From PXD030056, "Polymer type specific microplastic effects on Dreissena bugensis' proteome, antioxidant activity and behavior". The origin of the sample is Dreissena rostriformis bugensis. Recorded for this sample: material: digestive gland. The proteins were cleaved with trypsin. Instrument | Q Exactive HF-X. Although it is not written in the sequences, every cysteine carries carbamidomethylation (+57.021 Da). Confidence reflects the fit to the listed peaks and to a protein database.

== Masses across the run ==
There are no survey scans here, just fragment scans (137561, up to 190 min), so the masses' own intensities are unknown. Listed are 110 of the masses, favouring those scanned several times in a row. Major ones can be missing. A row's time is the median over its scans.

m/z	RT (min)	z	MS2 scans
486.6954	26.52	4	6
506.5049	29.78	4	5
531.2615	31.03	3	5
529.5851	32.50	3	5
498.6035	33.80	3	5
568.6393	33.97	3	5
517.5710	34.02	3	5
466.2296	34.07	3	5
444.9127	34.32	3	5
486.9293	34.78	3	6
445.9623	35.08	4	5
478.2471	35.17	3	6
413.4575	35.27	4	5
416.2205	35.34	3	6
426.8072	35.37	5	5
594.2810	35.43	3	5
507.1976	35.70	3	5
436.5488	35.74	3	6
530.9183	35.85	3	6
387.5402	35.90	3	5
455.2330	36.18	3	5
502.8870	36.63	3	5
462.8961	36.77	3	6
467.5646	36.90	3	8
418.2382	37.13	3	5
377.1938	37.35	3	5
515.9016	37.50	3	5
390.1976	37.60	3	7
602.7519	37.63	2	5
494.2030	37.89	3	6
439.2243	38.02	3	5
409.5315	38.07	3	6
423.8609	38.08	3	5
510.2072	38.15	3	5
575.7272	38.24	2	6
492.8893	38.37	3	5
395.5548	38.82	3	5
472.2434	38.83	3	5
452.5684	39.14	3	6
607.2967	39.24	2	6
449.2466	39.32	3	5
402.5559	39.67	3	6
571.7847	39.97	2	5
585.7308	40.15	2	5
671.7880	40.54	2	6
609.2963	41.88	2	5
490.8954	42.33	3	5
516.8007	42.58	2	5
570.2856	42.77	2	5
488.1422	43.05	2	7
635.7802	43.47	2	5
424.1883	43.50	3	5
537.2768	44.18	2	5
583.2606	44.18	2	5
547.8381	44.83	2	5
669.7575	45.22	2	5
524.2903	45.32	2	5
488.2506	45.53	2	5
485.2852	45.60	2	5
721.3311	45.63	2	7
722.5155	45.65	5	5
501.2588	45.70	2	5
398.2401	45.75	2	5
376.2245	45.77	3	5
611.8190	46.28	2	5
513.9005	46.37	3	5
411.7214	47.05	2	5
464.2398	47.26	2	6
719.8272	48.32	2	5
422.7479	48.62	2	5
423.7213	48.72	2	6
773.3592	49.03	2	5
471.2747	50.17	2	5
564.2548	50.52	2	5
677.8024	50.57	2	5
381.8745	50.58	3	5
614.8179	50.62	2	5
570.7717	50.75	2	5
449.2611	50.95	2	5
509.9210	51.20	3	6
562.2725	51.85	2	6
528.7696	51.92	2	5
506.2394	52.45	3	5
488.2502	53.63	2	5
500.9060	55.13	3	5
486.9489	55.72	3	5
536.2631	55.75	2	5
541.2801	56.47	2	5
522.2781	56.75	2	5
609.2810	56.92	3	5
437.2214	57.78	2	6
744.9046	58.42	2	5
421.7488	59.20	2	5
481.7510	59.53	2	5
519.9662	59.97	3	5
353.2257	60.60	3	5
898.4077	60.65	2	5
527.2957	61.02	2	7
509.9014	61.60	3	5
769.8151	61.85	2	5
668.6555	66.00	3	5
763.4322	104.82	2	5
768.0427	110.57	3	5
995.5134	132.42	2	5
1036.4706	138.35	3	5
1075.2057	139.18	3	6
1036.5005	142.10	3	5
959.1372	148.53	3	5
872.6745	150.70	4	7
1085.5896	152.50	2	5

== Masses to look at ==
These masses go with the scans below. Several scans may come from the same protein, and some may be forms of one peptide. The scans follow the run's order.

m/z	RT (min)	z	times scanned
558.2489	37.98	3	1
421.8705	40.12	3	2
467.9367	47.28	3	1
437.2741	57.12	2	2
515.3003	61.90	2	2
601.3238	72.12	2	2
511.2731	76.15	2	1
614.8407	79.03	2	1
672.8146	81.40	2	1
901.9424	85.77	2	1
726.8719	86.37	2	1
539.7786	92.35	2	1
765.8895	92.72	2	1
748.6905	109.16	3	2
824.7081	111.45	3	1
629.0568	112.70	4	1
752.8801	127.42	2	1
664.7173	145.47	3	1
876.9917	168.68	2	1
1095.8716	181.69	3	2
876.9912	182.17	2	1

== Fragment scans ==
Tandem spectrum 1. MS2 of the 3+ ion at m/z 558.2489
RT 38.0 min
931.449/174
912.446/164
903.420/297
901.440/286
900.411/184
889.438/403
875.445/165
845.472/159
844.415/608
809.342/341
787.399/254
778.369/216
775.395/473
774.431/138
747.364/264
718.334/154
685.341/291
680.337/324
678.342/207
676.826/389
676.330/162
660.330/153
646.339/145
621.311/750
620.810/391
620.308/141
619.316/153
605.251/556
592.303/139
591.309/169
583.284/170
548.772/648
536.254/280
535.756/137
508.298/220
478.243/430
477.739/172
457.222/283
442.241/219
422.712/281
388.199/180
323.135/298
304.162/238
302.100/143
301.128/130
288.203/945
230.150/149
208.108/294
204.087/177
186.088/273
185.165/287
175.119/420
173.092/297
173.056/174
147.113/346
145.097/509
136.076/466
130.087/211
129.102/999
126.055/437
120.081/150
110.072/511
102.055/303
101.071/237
Interpreted peaks: none made
Top hit: no reliable match

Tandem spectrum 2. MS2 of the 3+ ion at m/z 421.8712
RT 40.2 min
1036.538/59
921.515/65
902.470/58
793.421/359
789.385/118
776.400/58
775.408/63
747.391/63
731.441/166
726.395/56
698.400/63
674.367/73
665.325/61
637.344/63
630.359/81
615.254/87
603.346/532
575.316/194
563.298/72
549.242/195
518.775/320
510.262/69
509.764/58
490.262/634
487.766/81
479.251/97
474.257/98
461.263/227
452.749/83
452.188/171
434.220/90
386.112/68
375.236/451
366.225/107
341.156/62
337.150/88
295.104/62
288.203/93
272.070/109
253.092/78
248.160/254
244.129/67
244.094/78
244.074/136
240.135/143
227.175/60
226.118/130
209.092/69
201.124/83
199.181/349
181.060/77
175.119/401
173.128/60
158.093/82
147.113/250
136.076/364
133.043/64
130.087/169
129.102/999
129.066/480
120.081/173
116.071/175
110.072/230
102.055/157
Interpreted peaks:
102.055 → a1
133.043 → imm C(cam)
158.093 → y1-NH3
175.119 → y1
272.070 → b2-H2O
288.203 → y2
366.225 → y6++
375.236 → y3
386.112 → b3-H2O
479.251 → y8-NH3++
487.766 → y8++
490.262 → y4
603.346 → y5
731.441 → y6
Top hit: ECNEKLDSLR (prob. 99%)
From: UspA domain-containing protein (DPMN_122414, A0A9D4GNI9, Dreissena polymorpha)
Likely also present: LLDKYRPETK (3+, m/z 421.57): y1 147.113, b2 227.175, y2 248.160, y4 474.257, y5 630.359, y6 793.421, y7 921.515, y8 1036.538

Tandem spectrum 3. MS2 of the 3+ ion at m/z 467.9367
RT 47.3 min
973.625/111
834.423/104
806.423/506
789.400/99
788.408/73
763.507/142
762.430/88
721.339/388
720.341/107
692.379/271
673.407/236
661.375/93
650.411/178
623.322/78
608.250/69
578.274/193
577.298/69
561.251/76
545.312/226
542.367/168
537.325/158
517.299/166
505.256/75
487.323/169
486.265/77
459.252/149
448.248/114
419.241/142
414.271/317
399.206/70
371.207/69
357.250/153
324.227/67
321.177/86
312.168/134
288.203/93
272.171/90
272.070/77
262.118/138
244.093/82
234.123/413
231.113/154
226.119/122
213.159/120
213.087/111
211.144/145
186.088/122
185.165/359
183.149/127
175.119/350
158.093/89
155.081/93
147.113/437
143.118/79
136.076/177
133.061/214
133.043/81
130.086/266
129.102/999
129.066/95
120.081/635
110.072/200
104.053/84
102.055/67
Interpreted peaks:
110.072 → imm H
129.102 → y1-H2O
130.086 → y1-NH3
147.113 → y1
244.093 → b2
487.323 → y8++
537.325 → y4
650.411 → y5
973.625 → y8
Top hit: DQGQPLLIHRPK (prob. 99%)
From: Uncharacterized protein (DPMN_026456, A0A9D4LR56, Dreissena polymorpha)

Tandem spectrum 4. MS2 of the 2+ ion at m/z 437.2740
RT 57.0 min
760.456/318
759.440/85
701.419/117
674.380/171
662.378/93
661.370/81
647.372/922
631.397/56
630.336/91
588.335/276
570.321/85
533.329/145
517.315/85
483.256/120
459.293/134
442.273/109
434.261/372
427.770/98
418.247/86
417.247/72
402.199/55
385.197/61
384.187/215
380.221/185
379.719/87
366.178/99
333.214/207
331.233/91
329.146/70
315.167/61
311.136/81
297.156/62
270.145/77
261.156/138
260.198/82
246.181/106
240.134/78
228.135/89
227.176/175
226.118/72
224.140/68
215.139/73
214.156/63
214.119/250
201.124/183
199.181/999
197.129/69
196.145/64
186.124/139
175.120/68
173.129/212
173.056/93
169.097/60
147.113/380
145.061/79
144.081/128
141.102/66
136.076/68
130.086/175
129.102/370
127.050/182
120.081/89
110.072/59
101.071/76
Interpreted peaks:
129.102 → y1-H2O
130.086 → y1-NH3
147.113 → y1
173.129 → internal VT-CO
186.124 → internal NV-CO
199.181 → a2
201.124 → internal VT
214.119 → internal NV
227.176 → b2
228.135 → internal IN
246.181 → y2
297.156 → internal NVT-H2O
315.167 → internal NVT
333.214 → y3
402.199 → internal NVTS
434.261 → y4
533.329 → y5
647.372 → y6
760.456 → y7
Top hit: IINVTSVK (prob. 99%)
From: D-beta-hydroxybutyrate dehydrogenase, mitochondrial (DPMN_032893, A0A9D4M3V8, Dreissena polymorpha)

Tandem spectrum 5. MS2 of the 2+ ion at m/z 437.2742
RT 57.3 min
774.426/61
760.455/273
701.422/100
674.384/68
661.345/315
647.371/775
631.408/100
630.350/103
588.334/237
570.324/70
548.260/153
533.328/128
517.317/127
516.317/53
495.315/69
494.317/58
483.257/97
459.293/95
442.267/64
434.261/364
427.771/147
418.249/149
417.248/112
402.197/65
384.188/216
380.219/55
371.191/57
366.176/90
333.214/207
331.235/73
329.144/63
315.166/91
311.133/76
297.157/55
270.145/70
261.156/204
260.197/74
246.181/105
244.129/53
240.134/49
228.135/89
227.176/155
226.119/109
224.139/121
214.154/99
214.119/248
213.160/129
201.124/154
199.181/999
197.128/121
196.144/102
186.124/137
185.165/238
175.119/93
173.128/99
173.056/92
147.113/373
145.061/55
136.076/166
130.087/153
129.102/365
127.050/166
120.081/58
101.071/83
Same precursor as scan 4 and at about the same time. The peaks in common include that scan's b2, y1, y2, y3, y4, y5, y6 and y7.
Interpreted peaks:
129.102 → y1-H2O
130.087 → y1-NH3
147.113 → y1
199.181 → a2
227.176 → b2
246.181 → y2
297.157 → internal NVT-H2O
315.166 → internal NVT
333.214 → y3
402.197 → internal NVTS
434.261 → y4
533.328 → y5
630.350 → y6-NH3
647.371 → y6
760.455 → y7
Top hit: IINVTSVK (prob. 99%)
From: D-beta-hydroxybutyrate dehydrogenase, mitochondrial (DPMN_032893, A0A9D4M3V8, Dreissena polymorpha)

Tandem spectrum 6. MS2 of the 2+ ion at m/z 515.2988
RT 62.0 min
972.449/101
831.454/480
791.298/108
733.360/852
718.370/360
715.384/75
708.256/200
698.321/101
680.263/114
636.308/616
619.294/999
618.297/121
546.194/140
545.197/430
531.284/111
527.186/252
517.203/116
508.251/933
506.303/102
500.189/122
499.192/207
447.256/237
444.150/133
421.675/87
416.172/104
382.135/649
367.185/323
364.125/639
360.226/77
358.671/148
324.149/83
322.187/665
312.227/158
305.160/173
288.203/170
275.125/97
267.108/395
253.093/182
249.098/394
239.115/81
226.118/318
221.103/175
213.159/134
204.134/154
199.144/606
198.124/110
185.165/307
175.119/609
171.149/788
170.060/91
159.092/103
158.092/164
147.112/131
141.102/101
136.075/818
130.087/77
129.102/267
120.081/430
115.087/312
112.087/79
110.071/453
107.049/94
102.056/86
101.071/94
Interpreted peaks:
129.102 → y1-H2O
130.087 → y1-NH3
147.112 → y1
171.149 → a2
199.144 → b2
204.134 → y2
312.227 → b3
360.226 → y4
447.256 → y5
718.370 → y8
831.454 → y9
Top hit: VVLVGDSGVGK (prob. 99%)
From: Ras-related protein Rab-25 (DPMN_095968, A0A9D4L917, Dreissena polymorpha)
Likely also present: EHDYYTPQGEFR (3+, m/z 514.56): y1 175.119, b2 267.108, y2 322.187, b3 382.135, y4 508.251, b4 545.197, y5 636.308, b5 708.256, y6 733.360

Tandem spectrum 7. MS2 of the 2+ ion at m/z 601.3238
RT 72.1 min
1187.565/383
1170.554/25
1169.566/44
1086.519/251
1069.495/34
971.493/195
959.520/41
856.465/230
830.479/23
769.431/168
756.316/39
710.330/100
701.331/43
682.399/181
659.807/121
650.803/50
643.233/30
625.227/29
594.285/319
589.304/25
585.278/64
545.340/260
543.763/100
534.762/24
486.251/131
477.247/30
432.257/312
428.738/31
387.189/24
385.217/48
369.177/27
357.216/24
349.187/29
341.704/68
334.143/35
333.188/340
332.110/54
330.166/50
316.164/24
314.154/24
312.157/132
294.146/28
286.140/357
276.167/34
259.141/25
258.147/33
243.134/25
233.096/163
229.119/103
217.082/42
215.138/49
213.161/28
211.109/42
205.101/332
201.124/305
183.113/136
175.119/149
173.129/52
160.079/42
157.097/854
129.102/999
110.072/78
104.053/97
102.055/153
Interpreted peaks: none made
Top hit: none found

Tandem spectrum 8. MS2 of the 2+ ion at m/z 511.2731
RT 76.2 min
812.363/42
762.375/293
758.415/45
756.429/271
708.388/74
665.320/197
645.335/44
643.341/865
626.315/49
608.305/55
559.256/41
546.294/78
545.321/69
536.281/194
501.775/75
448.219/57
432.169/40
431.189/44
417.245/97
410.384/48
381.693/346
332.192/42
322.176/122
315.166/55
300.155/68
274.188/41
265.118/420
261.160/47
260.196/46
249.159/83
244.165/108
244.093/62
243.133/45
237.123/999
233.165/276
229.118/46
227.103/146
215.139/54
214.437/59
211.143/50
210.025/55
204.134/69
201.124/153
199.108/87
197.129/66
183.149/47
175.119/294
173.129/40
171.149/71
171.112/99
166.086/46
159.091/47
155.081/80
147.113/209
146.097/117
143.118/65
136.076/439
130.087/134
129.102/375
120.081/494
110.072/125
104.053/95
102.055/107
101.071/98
Interpreted peaks:
102.055 → imm E
136.076 → imm Y
175.119 → y1
183.149 → internal LP-CO
199.108 → internal PE-CO
211.143 → internal LP
215.139 → internal EI-CO
227.103 → internal PE
237.123 → a2
243.133 → internal EI
265.118 → b2
322.176 → y5++
417.245 → y3
546.294 → y4
626.315 → y5-NH3
643.341 → y5
756.429 → y6
Top hit: TYLPEIER via the M+1 peak (prob. 98%)
From: DZIP3-like HEPN domain-containing protein (DPMN_006807, A0A9D4MUQ3, Dreissena polymorpha)

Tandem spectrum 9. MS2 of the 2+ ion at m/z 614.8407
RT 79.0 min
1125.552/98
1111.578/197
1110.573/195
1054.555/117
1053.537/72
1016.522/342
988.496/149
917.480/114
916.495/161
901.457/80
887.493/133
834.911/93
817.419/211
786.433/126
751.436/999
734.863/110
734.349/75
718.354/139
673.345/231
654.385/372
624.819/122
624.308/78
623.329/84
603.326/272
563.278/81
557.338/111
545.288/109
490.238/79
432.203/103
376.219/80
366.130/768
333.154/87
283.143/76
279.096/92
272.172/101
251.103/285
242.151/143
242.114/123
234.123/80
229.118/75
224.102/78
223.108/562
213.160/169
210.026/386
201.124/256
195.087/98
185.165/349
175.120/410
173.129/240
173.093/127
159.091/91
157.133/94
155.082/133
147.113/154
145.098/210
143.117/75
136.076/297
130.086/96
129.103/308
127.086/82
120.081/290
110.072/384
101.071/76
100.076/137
Interpreted peaks:
101.071 → imm Q
175.120 → y1
185.165 → a2
213.160 → b2
272.172 → y2
432.203 → y3
545.288 → y4
673.345 → y5
786.433 → y6
1016.522 → y8
1054.555 → b9
Top hit: LVETIQLCPR (prob. 99%)
From: DZIP3-like HEPN domain-containing protein (DPMN_006807, A0A9D4MUQ3, Dreissena polymorpha)

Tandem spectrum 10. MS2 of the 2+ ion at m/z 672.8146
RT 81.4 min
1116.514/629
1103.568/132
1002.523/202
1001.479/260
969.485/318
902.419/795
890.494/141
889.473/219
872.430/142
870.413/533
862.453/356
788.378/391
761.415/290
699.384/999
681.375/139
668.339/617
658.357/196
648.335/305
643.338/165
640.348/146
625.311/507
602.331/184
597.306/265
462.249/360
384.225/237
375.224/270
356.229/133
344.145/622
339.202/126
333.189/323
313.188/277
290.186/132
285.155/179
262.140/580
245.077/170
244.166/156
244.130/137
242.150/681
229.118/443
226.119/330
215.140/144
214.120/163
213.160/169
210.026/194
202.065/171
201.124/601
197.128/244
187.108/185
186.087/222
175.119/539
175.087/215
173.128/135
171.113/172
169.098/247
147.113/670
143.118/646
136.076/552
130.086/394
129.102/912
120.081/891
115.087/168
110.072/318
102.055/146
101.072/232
Interpreted peaks:
102.055 → imm E
136.076 → imm Y
175.119 → y1
201.124 → a2
229.118 → b2
344.145 → b3
462.249 → y4
625.311 → y5
788.378 → y6
902.419 → y7
1001.479 → y8
1116.514 → y9
Top hit: VEDVNYYGMVR (prob. 99%)
From: D-beta-hydroxybutyrate dehydrogenase, mitochondrial (DPMN_032893, A0A9D4M3V8, Dreissena polymorpha)

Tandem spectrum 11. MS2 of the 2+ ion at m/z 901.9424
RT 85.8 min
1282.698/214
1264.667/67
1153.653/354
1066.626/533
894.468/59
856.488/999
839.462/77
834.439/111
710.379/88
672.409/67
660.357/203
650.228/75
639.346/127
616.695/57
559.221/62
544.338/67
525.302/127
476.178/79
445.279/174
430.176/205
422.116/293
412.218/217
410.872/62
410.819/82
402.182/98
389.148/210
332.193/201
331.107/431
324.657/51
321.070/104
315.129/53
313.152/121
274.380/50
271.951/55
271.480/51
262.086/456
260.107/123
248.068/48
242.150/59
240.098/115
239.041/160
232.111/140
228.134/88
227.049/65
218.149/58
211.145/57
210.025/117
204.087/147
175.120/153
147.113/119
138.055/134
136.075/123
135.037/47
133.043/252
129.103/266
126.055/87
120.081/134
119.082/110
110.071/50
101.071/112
Interpreted peaks:
101.071 → imm Q
129.103 → y1-H2O
133.043 → imm C(cam)
147.113 → y1
211.145 → internal PI
218.149 → y2
228.134 → internal QV
232.111 → internal CV-CO
260.107 → internal CV
262.086 → b2
313.152 → internal PSQ
321.070 → internal CC
332.193 → y3
389.148 → internal CVE
412.218 → internal PSQV
422.116 → b3
445.279 → y4
476.178 → internal CVES
525.302 → y10-NH3++
639.346 → internal PSQVIN
650.228 → b5
672.409 → y6
839.462 → y8-NH3
856.488 → y8
1066.626 → y10
1153.653 → y11
1282.698 → y12
Top hit: TCCVESPIPSQVINAK (prob. 99%)
From: Uncharacterized protein (DPMN_026456, A0A9D4LR56, Dreissena polymorpha)

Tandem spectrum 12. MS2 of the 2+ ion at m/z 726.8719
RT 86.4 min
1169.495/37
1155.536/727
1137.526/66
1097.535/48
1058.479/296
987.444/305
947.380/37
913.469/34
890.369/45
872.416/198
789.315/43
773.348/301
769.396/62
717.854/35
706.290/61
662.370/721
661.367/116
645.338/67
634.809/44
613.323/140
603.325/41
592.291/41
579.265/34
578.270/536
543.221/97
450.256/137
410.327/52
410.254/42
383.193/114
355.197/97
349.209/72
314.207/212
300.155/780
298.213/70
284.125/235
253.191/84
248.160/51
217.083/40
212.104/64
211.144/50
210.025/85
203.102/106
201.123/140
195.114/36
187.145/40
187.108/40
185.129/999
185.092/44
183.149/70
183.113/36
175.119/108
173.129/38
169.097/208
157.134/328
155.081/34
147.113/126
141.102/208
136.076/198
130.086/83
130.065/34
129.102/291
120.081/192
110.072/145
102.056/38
Interpreted peaks:
129.102 → y1-H2O
130.086 → y1-NH3
136.076 → imm Y
141.102 → internal PA-CO
147.113 → y1
157.134 → a2
169.097 → internal PA
183.149 → internal LP-CO
185.092 → internal TT-H2O
185.129 → b2
203.102 → internal TT
211.144 → internal LP
248.160 → y2
284.125 → internal PAD
298.213 → b3
349.209 → y3
383.193 → internal PADV
450.256 → y4
543.221 → internal PADVC
578.270 → y10++
613.323 → y5
634.809 → y11++
706.290 → internal PADVCY
773.348 → y6
872.416 → y7
987.444 → y8
1058.479 → y9
1137.526 → y10-H2O
1155.536 → y10
Top hit: IALPADVCYTTTK (prob. 99%)
From: D-beta-hydroxybutyrate dehydrogenase, mitochondrial (DPMN_032893, A0A9D4M3V8, Dreissena polymorpha)

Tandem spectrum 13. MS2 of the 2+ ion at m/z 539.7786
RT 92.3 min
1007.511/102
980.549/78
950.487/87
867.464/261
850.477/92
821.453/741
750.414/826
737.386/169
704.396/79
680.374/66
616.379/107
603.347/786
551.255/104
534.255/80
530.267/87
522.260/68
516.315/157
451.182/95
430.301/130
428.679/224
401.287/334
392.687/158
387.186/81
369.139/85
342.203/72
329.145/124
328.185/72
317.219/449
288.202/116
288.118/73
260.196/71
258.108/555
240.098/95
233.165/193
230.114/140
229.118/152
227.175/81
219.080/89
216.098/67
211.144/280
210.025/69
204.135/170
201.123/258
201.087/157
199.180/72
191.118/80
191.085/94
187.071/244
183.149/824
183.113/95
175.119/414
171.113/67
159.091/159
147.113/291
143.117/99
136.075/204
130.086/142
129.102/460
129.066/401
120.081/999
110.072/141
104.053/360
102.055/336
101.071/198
Interpreted peaks:
101.071 → a2
102.055 → imm E
120.081 → imm F
129.066 → b2
175.119 → y1
187.071 → internal GE
199.180 → internal IL-CO
201.087 → internal EA
201.123 → internal DI-CO
227.175 → internal IL
229.118 → internal DI
230.114 → a3
240.098 → b3-H2O
258.108 → b3
288.202 → y2
329.145 → b4
342.203 → internal DIL
401.287 → y3
516.315 → y4
603.347 → y5
750.414 → y6
821.453 → y7
950.487 → y8
1007.511 → y9
Top hit: AGEAFSDILR (prob. 99%)
From: D-beta-hydroxybutyrate dehydrogenase, mitochondrial (DPMN_032893, A0A9D4M3V8, Dreissena polymorpha)

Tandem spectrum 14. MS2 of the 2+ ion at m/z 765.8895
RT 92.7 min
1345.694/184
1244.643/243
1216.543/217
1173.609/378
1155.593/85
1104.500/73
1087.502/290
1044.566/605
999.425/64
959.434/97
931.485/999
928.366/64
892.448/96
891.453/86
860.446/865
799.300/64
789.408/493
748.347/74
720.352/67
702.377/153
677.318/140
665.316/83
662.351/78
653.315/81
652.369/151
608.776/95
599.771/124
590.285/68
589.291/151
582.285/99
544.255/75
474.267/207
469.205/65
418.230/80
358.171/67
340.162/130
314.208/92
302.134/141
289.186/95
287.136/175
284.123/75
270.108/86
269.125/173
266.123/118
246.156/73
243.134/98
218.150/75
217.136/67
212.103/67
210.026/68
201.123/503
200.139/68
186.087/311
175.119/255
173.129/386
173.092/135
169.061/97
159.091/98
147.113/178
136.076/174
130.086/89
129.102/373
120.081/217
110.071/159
Interpreted peaks: none made
Top hit: unidentified

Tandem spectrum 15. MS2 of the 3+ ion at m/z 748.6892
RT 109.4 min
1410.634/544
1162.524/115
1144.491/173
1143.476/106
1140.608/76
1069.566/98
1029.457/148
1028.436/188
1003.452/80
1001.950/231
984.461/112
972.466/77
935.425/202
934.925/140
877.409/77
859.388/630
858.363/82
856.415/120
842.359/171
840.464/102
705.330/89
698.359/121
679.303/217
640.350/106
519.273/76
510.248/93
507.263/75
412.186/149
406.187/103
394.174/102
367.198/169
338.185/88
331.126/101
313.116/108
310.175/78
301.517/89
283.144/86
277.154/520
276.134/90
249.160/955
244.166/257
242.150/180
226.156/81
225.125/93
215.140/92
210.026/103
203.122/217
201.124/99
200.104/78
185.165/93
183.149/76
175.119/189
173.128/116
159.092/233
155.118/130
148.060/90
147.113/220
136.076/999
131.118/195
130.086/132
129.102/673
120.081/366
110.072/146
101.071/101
Interpreted peaks:
136.076 → imm Y
159.092 → imm W
175.119 → y1
249.160 → a2
277.154 → b2
331.126 → internal N(+0.98)GGT
406.187 → y3
519.273 → y4
679.303 → y5
842.359 → y6
877.409 → y15++
934.925 → y16++
935.425 → y16++ M+1
984.461 → y17++
1028.436 → y7
1143.476 → y8
1410.634 → y11
Top hit: YLVN(+0.98)GGTKPAVDWYCLCAR (prob. 90%)
From: D-beta-hydroxybutyrate dehydrogenase, mitochondrial (DPMN_032893, A0A9D4M3V8, Dreissena polymorpha)

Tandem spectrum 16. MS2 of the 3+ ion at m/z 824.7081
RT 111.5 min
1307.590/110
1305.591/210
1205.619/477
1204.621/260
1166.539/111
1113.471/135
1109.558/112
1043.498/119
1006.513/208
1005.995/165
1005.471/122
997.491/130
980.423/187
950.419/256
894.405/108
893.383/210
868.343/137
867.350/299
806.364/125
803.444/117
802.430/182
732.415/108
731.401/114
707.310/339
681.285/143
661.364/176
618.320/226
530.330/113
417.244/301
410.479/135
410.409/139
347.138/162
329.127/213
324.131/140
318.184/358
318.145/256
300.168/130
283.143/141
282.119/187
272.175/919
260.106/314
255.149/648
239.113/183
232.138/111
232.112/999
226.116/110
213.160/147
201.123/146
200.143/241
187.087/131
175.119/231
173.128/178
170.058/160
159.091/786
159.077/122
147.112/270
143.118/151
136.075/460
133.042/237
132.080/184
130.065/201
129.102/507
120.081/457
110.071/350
Interpreted peaks:
110.071 → imm H
129.102 → y1-H2O
133.042 → imm C(cam)
147.112 → y1
159.091 → imm W
272.175 → a2
300.168 → b2
417.244 → y4
530.330 → y5
661.364 → y6
806.364 → y14-NH3++
980.423 → b8
1305.591 → y11
Top hit: WLGELDEHADPNCCIMIVGNK via the M+1 peak (prob. 85%) / something else (prob. 15%)
From: Ras-related protein Rab-25 (DPMN_095968, A0A9D4L917, Dreissena polymorpha)
Likely also present: LVNSPCCIVTSQYGWSANMER (3+, m/z 824.71): y1 175.119, b2 213.160, y6 707.310, y7 893.383, b9 1043.498, y9 1113.471

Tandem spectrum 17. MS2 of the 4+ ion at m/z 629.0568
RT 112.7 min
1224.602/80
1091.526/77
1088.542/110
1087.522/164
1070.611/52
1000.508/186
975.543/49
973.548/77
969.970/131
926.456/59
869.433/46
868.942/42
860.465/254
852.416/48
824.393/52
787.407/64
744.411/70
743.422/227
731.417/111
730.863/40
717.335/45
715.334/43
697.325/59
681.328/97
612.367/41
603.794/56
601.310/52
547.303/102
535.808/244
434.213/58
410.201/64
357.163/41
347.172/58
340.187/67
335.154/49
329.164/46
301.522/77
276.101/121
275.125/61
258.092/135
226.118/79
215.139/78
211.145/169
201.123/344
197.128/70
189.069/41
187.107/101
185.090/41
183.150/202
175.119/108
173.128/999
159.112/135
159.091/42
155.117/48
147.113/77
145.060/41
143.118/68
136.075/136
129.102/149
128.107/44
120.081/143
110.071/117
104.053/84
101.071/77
Interpreted peaks:
104.053 → imm M
110.071 → imm H
136.075 → imm Y
145.060 → internal GS
159.112 → internal SV-CO
173.128 → a2
175.119 → y1
185.090 → internal SP
187.107 → internal SV
189.069 → internal MG
197.128 → internal PV
201.123 → b2
258.092 → internal PC
275.125 → internal HH
276.101 → internal MGS
335.154 → y2
434.213 → y3
547.303 → y4
603.794 → y10-H2O++
681.328 → y11++
730.863 → y12++
743.422 → y6
787.407 → y13++
868.942 → y14++
926.456 → y15++
969.970 → y16++
1000.508 → y8
1087.522 → y9
1091.526 → y19++
1224.602 → y10
Top hit: TVMGSVSDYIVHHSPCPVLVCR (prob. 99%)
From: UspA domain-containing protein (DPMN_122414, A0A9D4GNI9, Dreissena polymorpha)

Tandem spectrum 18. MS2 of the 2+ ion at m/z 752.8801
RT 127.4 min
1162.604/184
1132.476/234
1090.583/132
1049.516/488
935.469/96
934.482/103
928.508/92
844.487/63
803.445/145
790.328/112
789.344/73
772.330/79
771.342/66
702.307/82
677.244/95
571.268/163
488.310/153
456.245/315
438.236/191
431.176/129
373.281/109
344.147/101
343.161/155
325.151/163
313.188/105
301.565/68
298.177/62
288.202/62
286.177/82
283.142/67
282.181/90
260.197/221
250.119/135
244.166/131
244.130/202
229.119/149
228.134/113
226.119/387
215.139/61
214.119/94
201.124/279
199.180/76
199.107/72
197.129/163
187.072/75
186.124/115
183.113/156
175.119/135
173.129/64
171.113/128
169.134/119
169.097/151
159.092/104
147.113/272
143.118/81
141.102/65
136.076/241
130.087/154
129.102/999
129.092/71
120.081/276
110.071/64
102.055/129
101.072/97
Interpreted peaks:
129.102 → y1-H2O
130.087 → y1-NH3
147.113 → y1
187.072 → a2
260.197 → y2
325.151 → b3-H2O
343.161 → b3
344.147 → internal LDD
373.281 → y3
431.176 → internal SLDD
438.236 → b4-H2O
456.245 → b4
488.310 → y4
571.268 → b5
702.307 → b6
771.342 → b7-H2O
772.330 → b7-NH3
789.344 → b7
803.445 → y7
934.482 → y8
1049.516 → y9
1132.476 → b10
1162.604 → y10
Top hit: (+42.01)-GDKIDMSLDDIIK (prob. 99%)
From: Uncharacterized protein (DPMN_034340, A0A9D4M7Q1, Dreissena polymorpha)

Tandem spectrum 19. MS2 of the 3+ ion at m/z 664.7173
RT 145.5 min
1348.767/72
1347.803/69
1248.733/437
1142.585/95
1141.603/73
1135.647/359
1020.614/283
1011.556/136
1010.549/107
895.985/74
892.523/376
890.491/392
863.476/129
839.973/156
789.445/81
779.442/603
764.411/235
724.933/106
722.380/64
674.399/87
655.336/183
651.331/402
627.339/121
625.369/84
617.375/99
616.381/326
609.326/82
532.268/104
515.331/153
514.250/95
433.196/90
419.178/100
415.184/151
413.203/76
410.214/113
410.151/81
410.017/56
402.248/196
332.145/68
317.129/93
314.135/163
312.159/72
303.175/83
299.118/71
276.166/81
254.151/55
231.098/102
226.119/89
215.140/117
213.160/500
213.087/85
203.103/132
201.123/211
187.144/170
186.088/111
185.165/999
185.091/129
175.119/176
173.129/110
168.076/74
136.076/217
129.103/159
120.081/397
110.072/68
Interpreted peaks:
136.076 → imm Y
173.129 → internal TV-CO
175.119 → y1
185.091 → internal TT-H2O
185.165 → a2
187.144 → internal LT-CO
201.123 → internal TV
203.103 → internal TT
213.087 → internal TE-H2O
213.160 → b2
215.140 → internal LT
231.098 → internal TE
303.175 → y2
314.135 → internal TTE-H2O
332.145 → internal TTE
402.248 → y3
433.196 → internal TTET
515.331 → y4
616.381 → y5
627.339 → b6-H2O
674.399 → y11++
724.933 → y12++
779.442 → y6
789.445 → y13++
839.973 → y14++
890.491 → y15++
892.523 → y7
1020.614 → y8
1135.647 → y9
1248.733 → y10
1347.803 → y11
Top hit: VLTTETVLDKLYTIVQR (prob. 99%)
From: Uncharacterized protein (DPMN_026456, A0A9D4LR56, Dreissena polymorpha)

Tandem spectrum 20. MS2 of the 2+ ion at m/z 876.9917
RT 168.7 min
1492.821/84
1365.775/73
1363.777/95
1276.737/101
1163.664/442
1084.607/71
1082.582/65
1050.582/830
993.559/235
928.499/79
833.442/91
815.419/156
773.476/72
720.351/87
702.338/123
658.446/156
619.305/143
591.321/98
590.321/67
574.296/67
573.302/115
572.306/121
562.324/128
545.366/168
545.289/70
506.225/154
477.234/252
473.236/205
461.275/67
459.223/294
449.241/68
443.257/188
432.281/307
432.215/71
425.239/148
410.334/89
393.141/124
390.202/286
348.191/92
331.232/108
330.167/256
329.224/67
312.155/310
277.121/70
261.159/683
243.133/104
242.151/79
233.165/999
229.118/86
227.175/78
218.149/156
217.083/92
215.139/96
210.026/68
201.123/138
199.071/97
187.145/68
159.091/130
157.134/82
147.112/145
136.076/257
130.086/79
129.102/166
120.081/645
Interpreted peaks:
120.081 → imm F
129.102 → y1-H2O
130.086 → y1-NH3
136.076 → imm Y
147.112 → y1
187.145 → internal IT-CO
199.071 → internal ES-H2O
201.123 → y2-NH3
215.139 → internal IT
217.083 → internal ES
218.149 → y2
227.175 → internal LL
229.118 → internal DI
233.165 → a2
243.133 → internal IE
261.159 → b2
312.155 → internal IES-H2O
330.167 → internal IES
331.232 → y3
390.202 → b3
393.141 → internal GGYD
432.281 → y4
449.241 → a4
459.223 → b4-H2O
477.234 → b4
545.366 → y5
562.324 → a5
572.306 → b5-H2O
590.321 → b5
658.446 → y6
773.476 → y7
993.559 → y9
1050.582 → y10
1163.664 → y11
1276.737 → y12
1363.777 → y13
1492.821 → y14
Top hit: FIESLLGGYDIITLAK (prob. 75%) / something else (prob. 25%)

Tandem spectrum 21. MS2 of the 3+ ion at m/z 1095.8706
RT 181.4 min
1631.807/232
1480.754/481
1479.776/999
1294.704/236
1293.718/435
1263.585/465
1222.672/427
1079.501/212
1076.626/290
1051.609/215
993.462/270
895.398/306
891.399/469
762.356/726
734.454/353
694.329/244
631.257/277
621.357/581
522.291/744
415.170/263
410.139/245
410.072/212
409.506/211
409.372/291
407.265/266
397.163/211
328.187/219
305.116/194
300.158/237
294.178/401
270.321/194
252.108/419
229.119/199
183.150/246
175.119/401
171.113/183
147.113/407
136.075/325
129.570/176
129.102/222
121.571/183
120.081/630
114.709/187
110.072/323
Interpreted peaks:
110.072 → imm H
120.081 → imm F
129.102 → y1-H2O
136.075 → imm Y
147.113 → y1
229.119 → internal LD
252.108 → b2
294.178 → y2
328.187 → internal LVD
397.163 → b3-H2O
407.265 → y3
415.170 → b3
522.291 → y4
621.357 → y5
631.257 → b5-H2O
734.454 → y6
762.356 → b6
891.399 → b7
895.398 → b16-NH3++
1222.672 → y10
1263.585 → b11
1293.718 → y11
1479.776 → y13
Top hit: HNYSFIETSALDNTNVGEAFNNLLVDIFK (prob. 99%)
From: Ras-related protein Rab-25 (DPMN_095968, A0A9D4L917, Dreissena polymorpha)

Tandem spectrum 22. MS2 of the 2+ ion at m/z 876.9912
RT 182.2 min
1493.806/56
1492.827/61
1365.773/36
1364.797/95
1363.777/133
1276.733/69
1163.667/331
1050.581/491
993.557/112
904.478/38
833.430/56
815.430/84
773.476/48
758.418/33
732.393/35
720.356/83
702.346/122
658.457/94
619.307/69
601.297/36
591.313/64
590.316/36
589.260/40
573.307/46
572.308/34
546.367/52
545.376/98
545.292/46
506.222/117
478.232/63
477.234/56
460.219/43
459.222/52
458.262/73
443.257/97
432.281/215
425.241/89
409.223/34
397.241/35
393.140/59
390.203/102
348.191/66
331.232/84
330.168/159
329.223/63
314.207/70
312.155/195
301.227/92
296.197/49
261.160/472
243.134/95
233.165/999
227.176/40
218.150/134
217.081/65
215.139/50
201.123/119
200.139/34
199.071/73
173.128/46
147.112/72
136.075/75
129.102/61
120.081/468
Interpreted peaks:
120.081 → imm F
129.102 → y1-H2O
136.075 → imm Y
147.112 → y1
199.071 → internal ES-H2O
200.139 → y2-H2O
201.123 → y2-NH3
215.139 → internal IT
217.081 → internal ES
218.150 → y2
227.176 → internal LL
233.165 → a2
243.134 → internal IE
261.160 → b2
312.155 → internal IES-H2O
314.207 → y3-NH3
330.168 → internal IES
331.232 → y3
390.203 → b3
393.140 → internal GGYD
432.281 → y4
459.222 → b4-H2O
477.234 → b4
572.308 → b5-H2O
590.316 → b5
658.457 → y6
773.476 → y7
993.557 → y9
1050.581 → y10
1163.667 → y11
1276.733 → y12
1363.777 → y13
1492.827 → y14
Top hit: FIESLLGGYDIITLAK (prob. 75%) / something else (prob. 25%)

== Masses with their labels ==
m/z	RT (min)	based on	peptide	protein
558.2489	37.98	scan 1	unassigned	-
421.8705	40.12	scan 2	ECNEKLDSLR	UspA domain-containing protein (A0A9D4GNI9)
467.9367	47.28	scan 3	DQGQPLLIHRPK	Uncharacterized protein (A0A9D4LR56)
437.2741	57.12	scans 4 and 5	IINVTSVK	D-beta-hydroxybutyrate dehydrogenase, mitochondrial (A0A9D4M3V8)
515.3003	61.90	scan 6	VVLVGDSGVGK	Ras-related protein Rab-25 (A0A9D4L917)
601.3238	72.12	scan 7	unassigned	-
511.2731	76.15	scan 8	TYLPEIER via the M+1 peak	DZIP3-like HEPN domain-containing protein (A0A9D4MUQ3)
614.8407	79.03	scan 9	LVETIQLCPR	DZIP3-like HEPN domain-containing protein (A0A9D4MUQ3)
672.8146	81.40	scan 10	VEDVNYYGMVR	D-beta-hydroxybutyrate dehydrogenase, mitochondrial (A0A9D4M3V8)
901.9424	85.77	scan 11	TCCVESPIPSQVINAK	Uncharacterized protein (A0A9D4LR56)
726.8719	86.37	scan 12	IALPADVCYTTTK	D-beta-hydroxybutyrate dehydrogenase, mitochondrial (A0A9D4M3V8)
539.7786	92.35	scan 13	AGEAFSDILR	D-beta-hydroxybutyrate dehydrogenase, mitochondrial (A0A9D4M3V8)
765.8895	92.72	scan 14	unassigned	-
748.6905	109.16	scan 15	YLVN(+0.98)GGTKPAVDWYCLCAR	D-beta-hydroxybutyrate dehydrogenase, mitochondrial (A0A9D4M3V8)
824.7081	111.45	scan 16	WLGELDEHADPNCCIMIVGNK via the M+1 peak	Ras-related protein Rab-25 (A0A9D4L917)
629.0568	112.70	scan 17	TVMGSVSDYIVHHSPCPVLVCR	UspA domain-containing protein (A0A9D4GNI9)
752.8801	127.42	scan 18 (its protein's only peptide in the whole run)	(+42.01)-GDKIDMSLDDIIK	Uncharacterized protein (A0A9D4M7Q1) (rests on one peptide)
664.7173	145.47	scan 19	VLTTETVLDKLYTIVQR	Uncharacterized protein (A0A9D4LR56)
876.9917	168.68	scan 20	FIESLLGGYDIITLAK (uncertain)	-
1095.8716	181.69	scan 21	HNYSFIETSALDNTNVGEAFNNLLVDIFK	Ras-related protein Rab-25 (A0A9D4L917)
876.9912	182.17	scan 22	FIESLLGGYDIITLAK (uncertain)	-

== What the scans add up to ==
- Scans 2 and 17: 2 peptides of UspA domain-containing protein (DPMN_122414, A0A9D4GNI9, Dreissena polymorpha). These scans cover residues 62-71 and 127-148 of its 156 residues.
- Scans 3, 11 and 19: 3 peptides of Uncharacterized protein (DPMN_026456, A0A9D4LR56, Dreissena polymorpha). These scans cover residues 342-358, 424-435 and 644-659 of its 928 residues.
- Scans 4, 5, 10, 12, 13 and 15: 5 peptides of D-beta-hydroxybutyrate dehydrogenase, mitochondrial (DPMN_032893, A0A9D4M3V8, Dreissena polymorpha). These scans cover residues 165-175, 191-198, 201-213, 215-224 and 319-337 of its 364 residues.
- Scans 6, 16 and 21: 3 peptides of Ras-related protein Rab-25 (DPMN_095968, A0A9D4L917, Dreissena polymorpha). These scans cover residues 16-26, 107-127 and 148-176 of its 208 residues.
- Scans 8 and 9: 2 peptides of DZIP3-like HEPN domain-containing protein (DPMN_006807, A0A9D4MUQ3, Dreissena polymorpha). These scans cover residues 291-298 and 536-545 of its 1206 residues.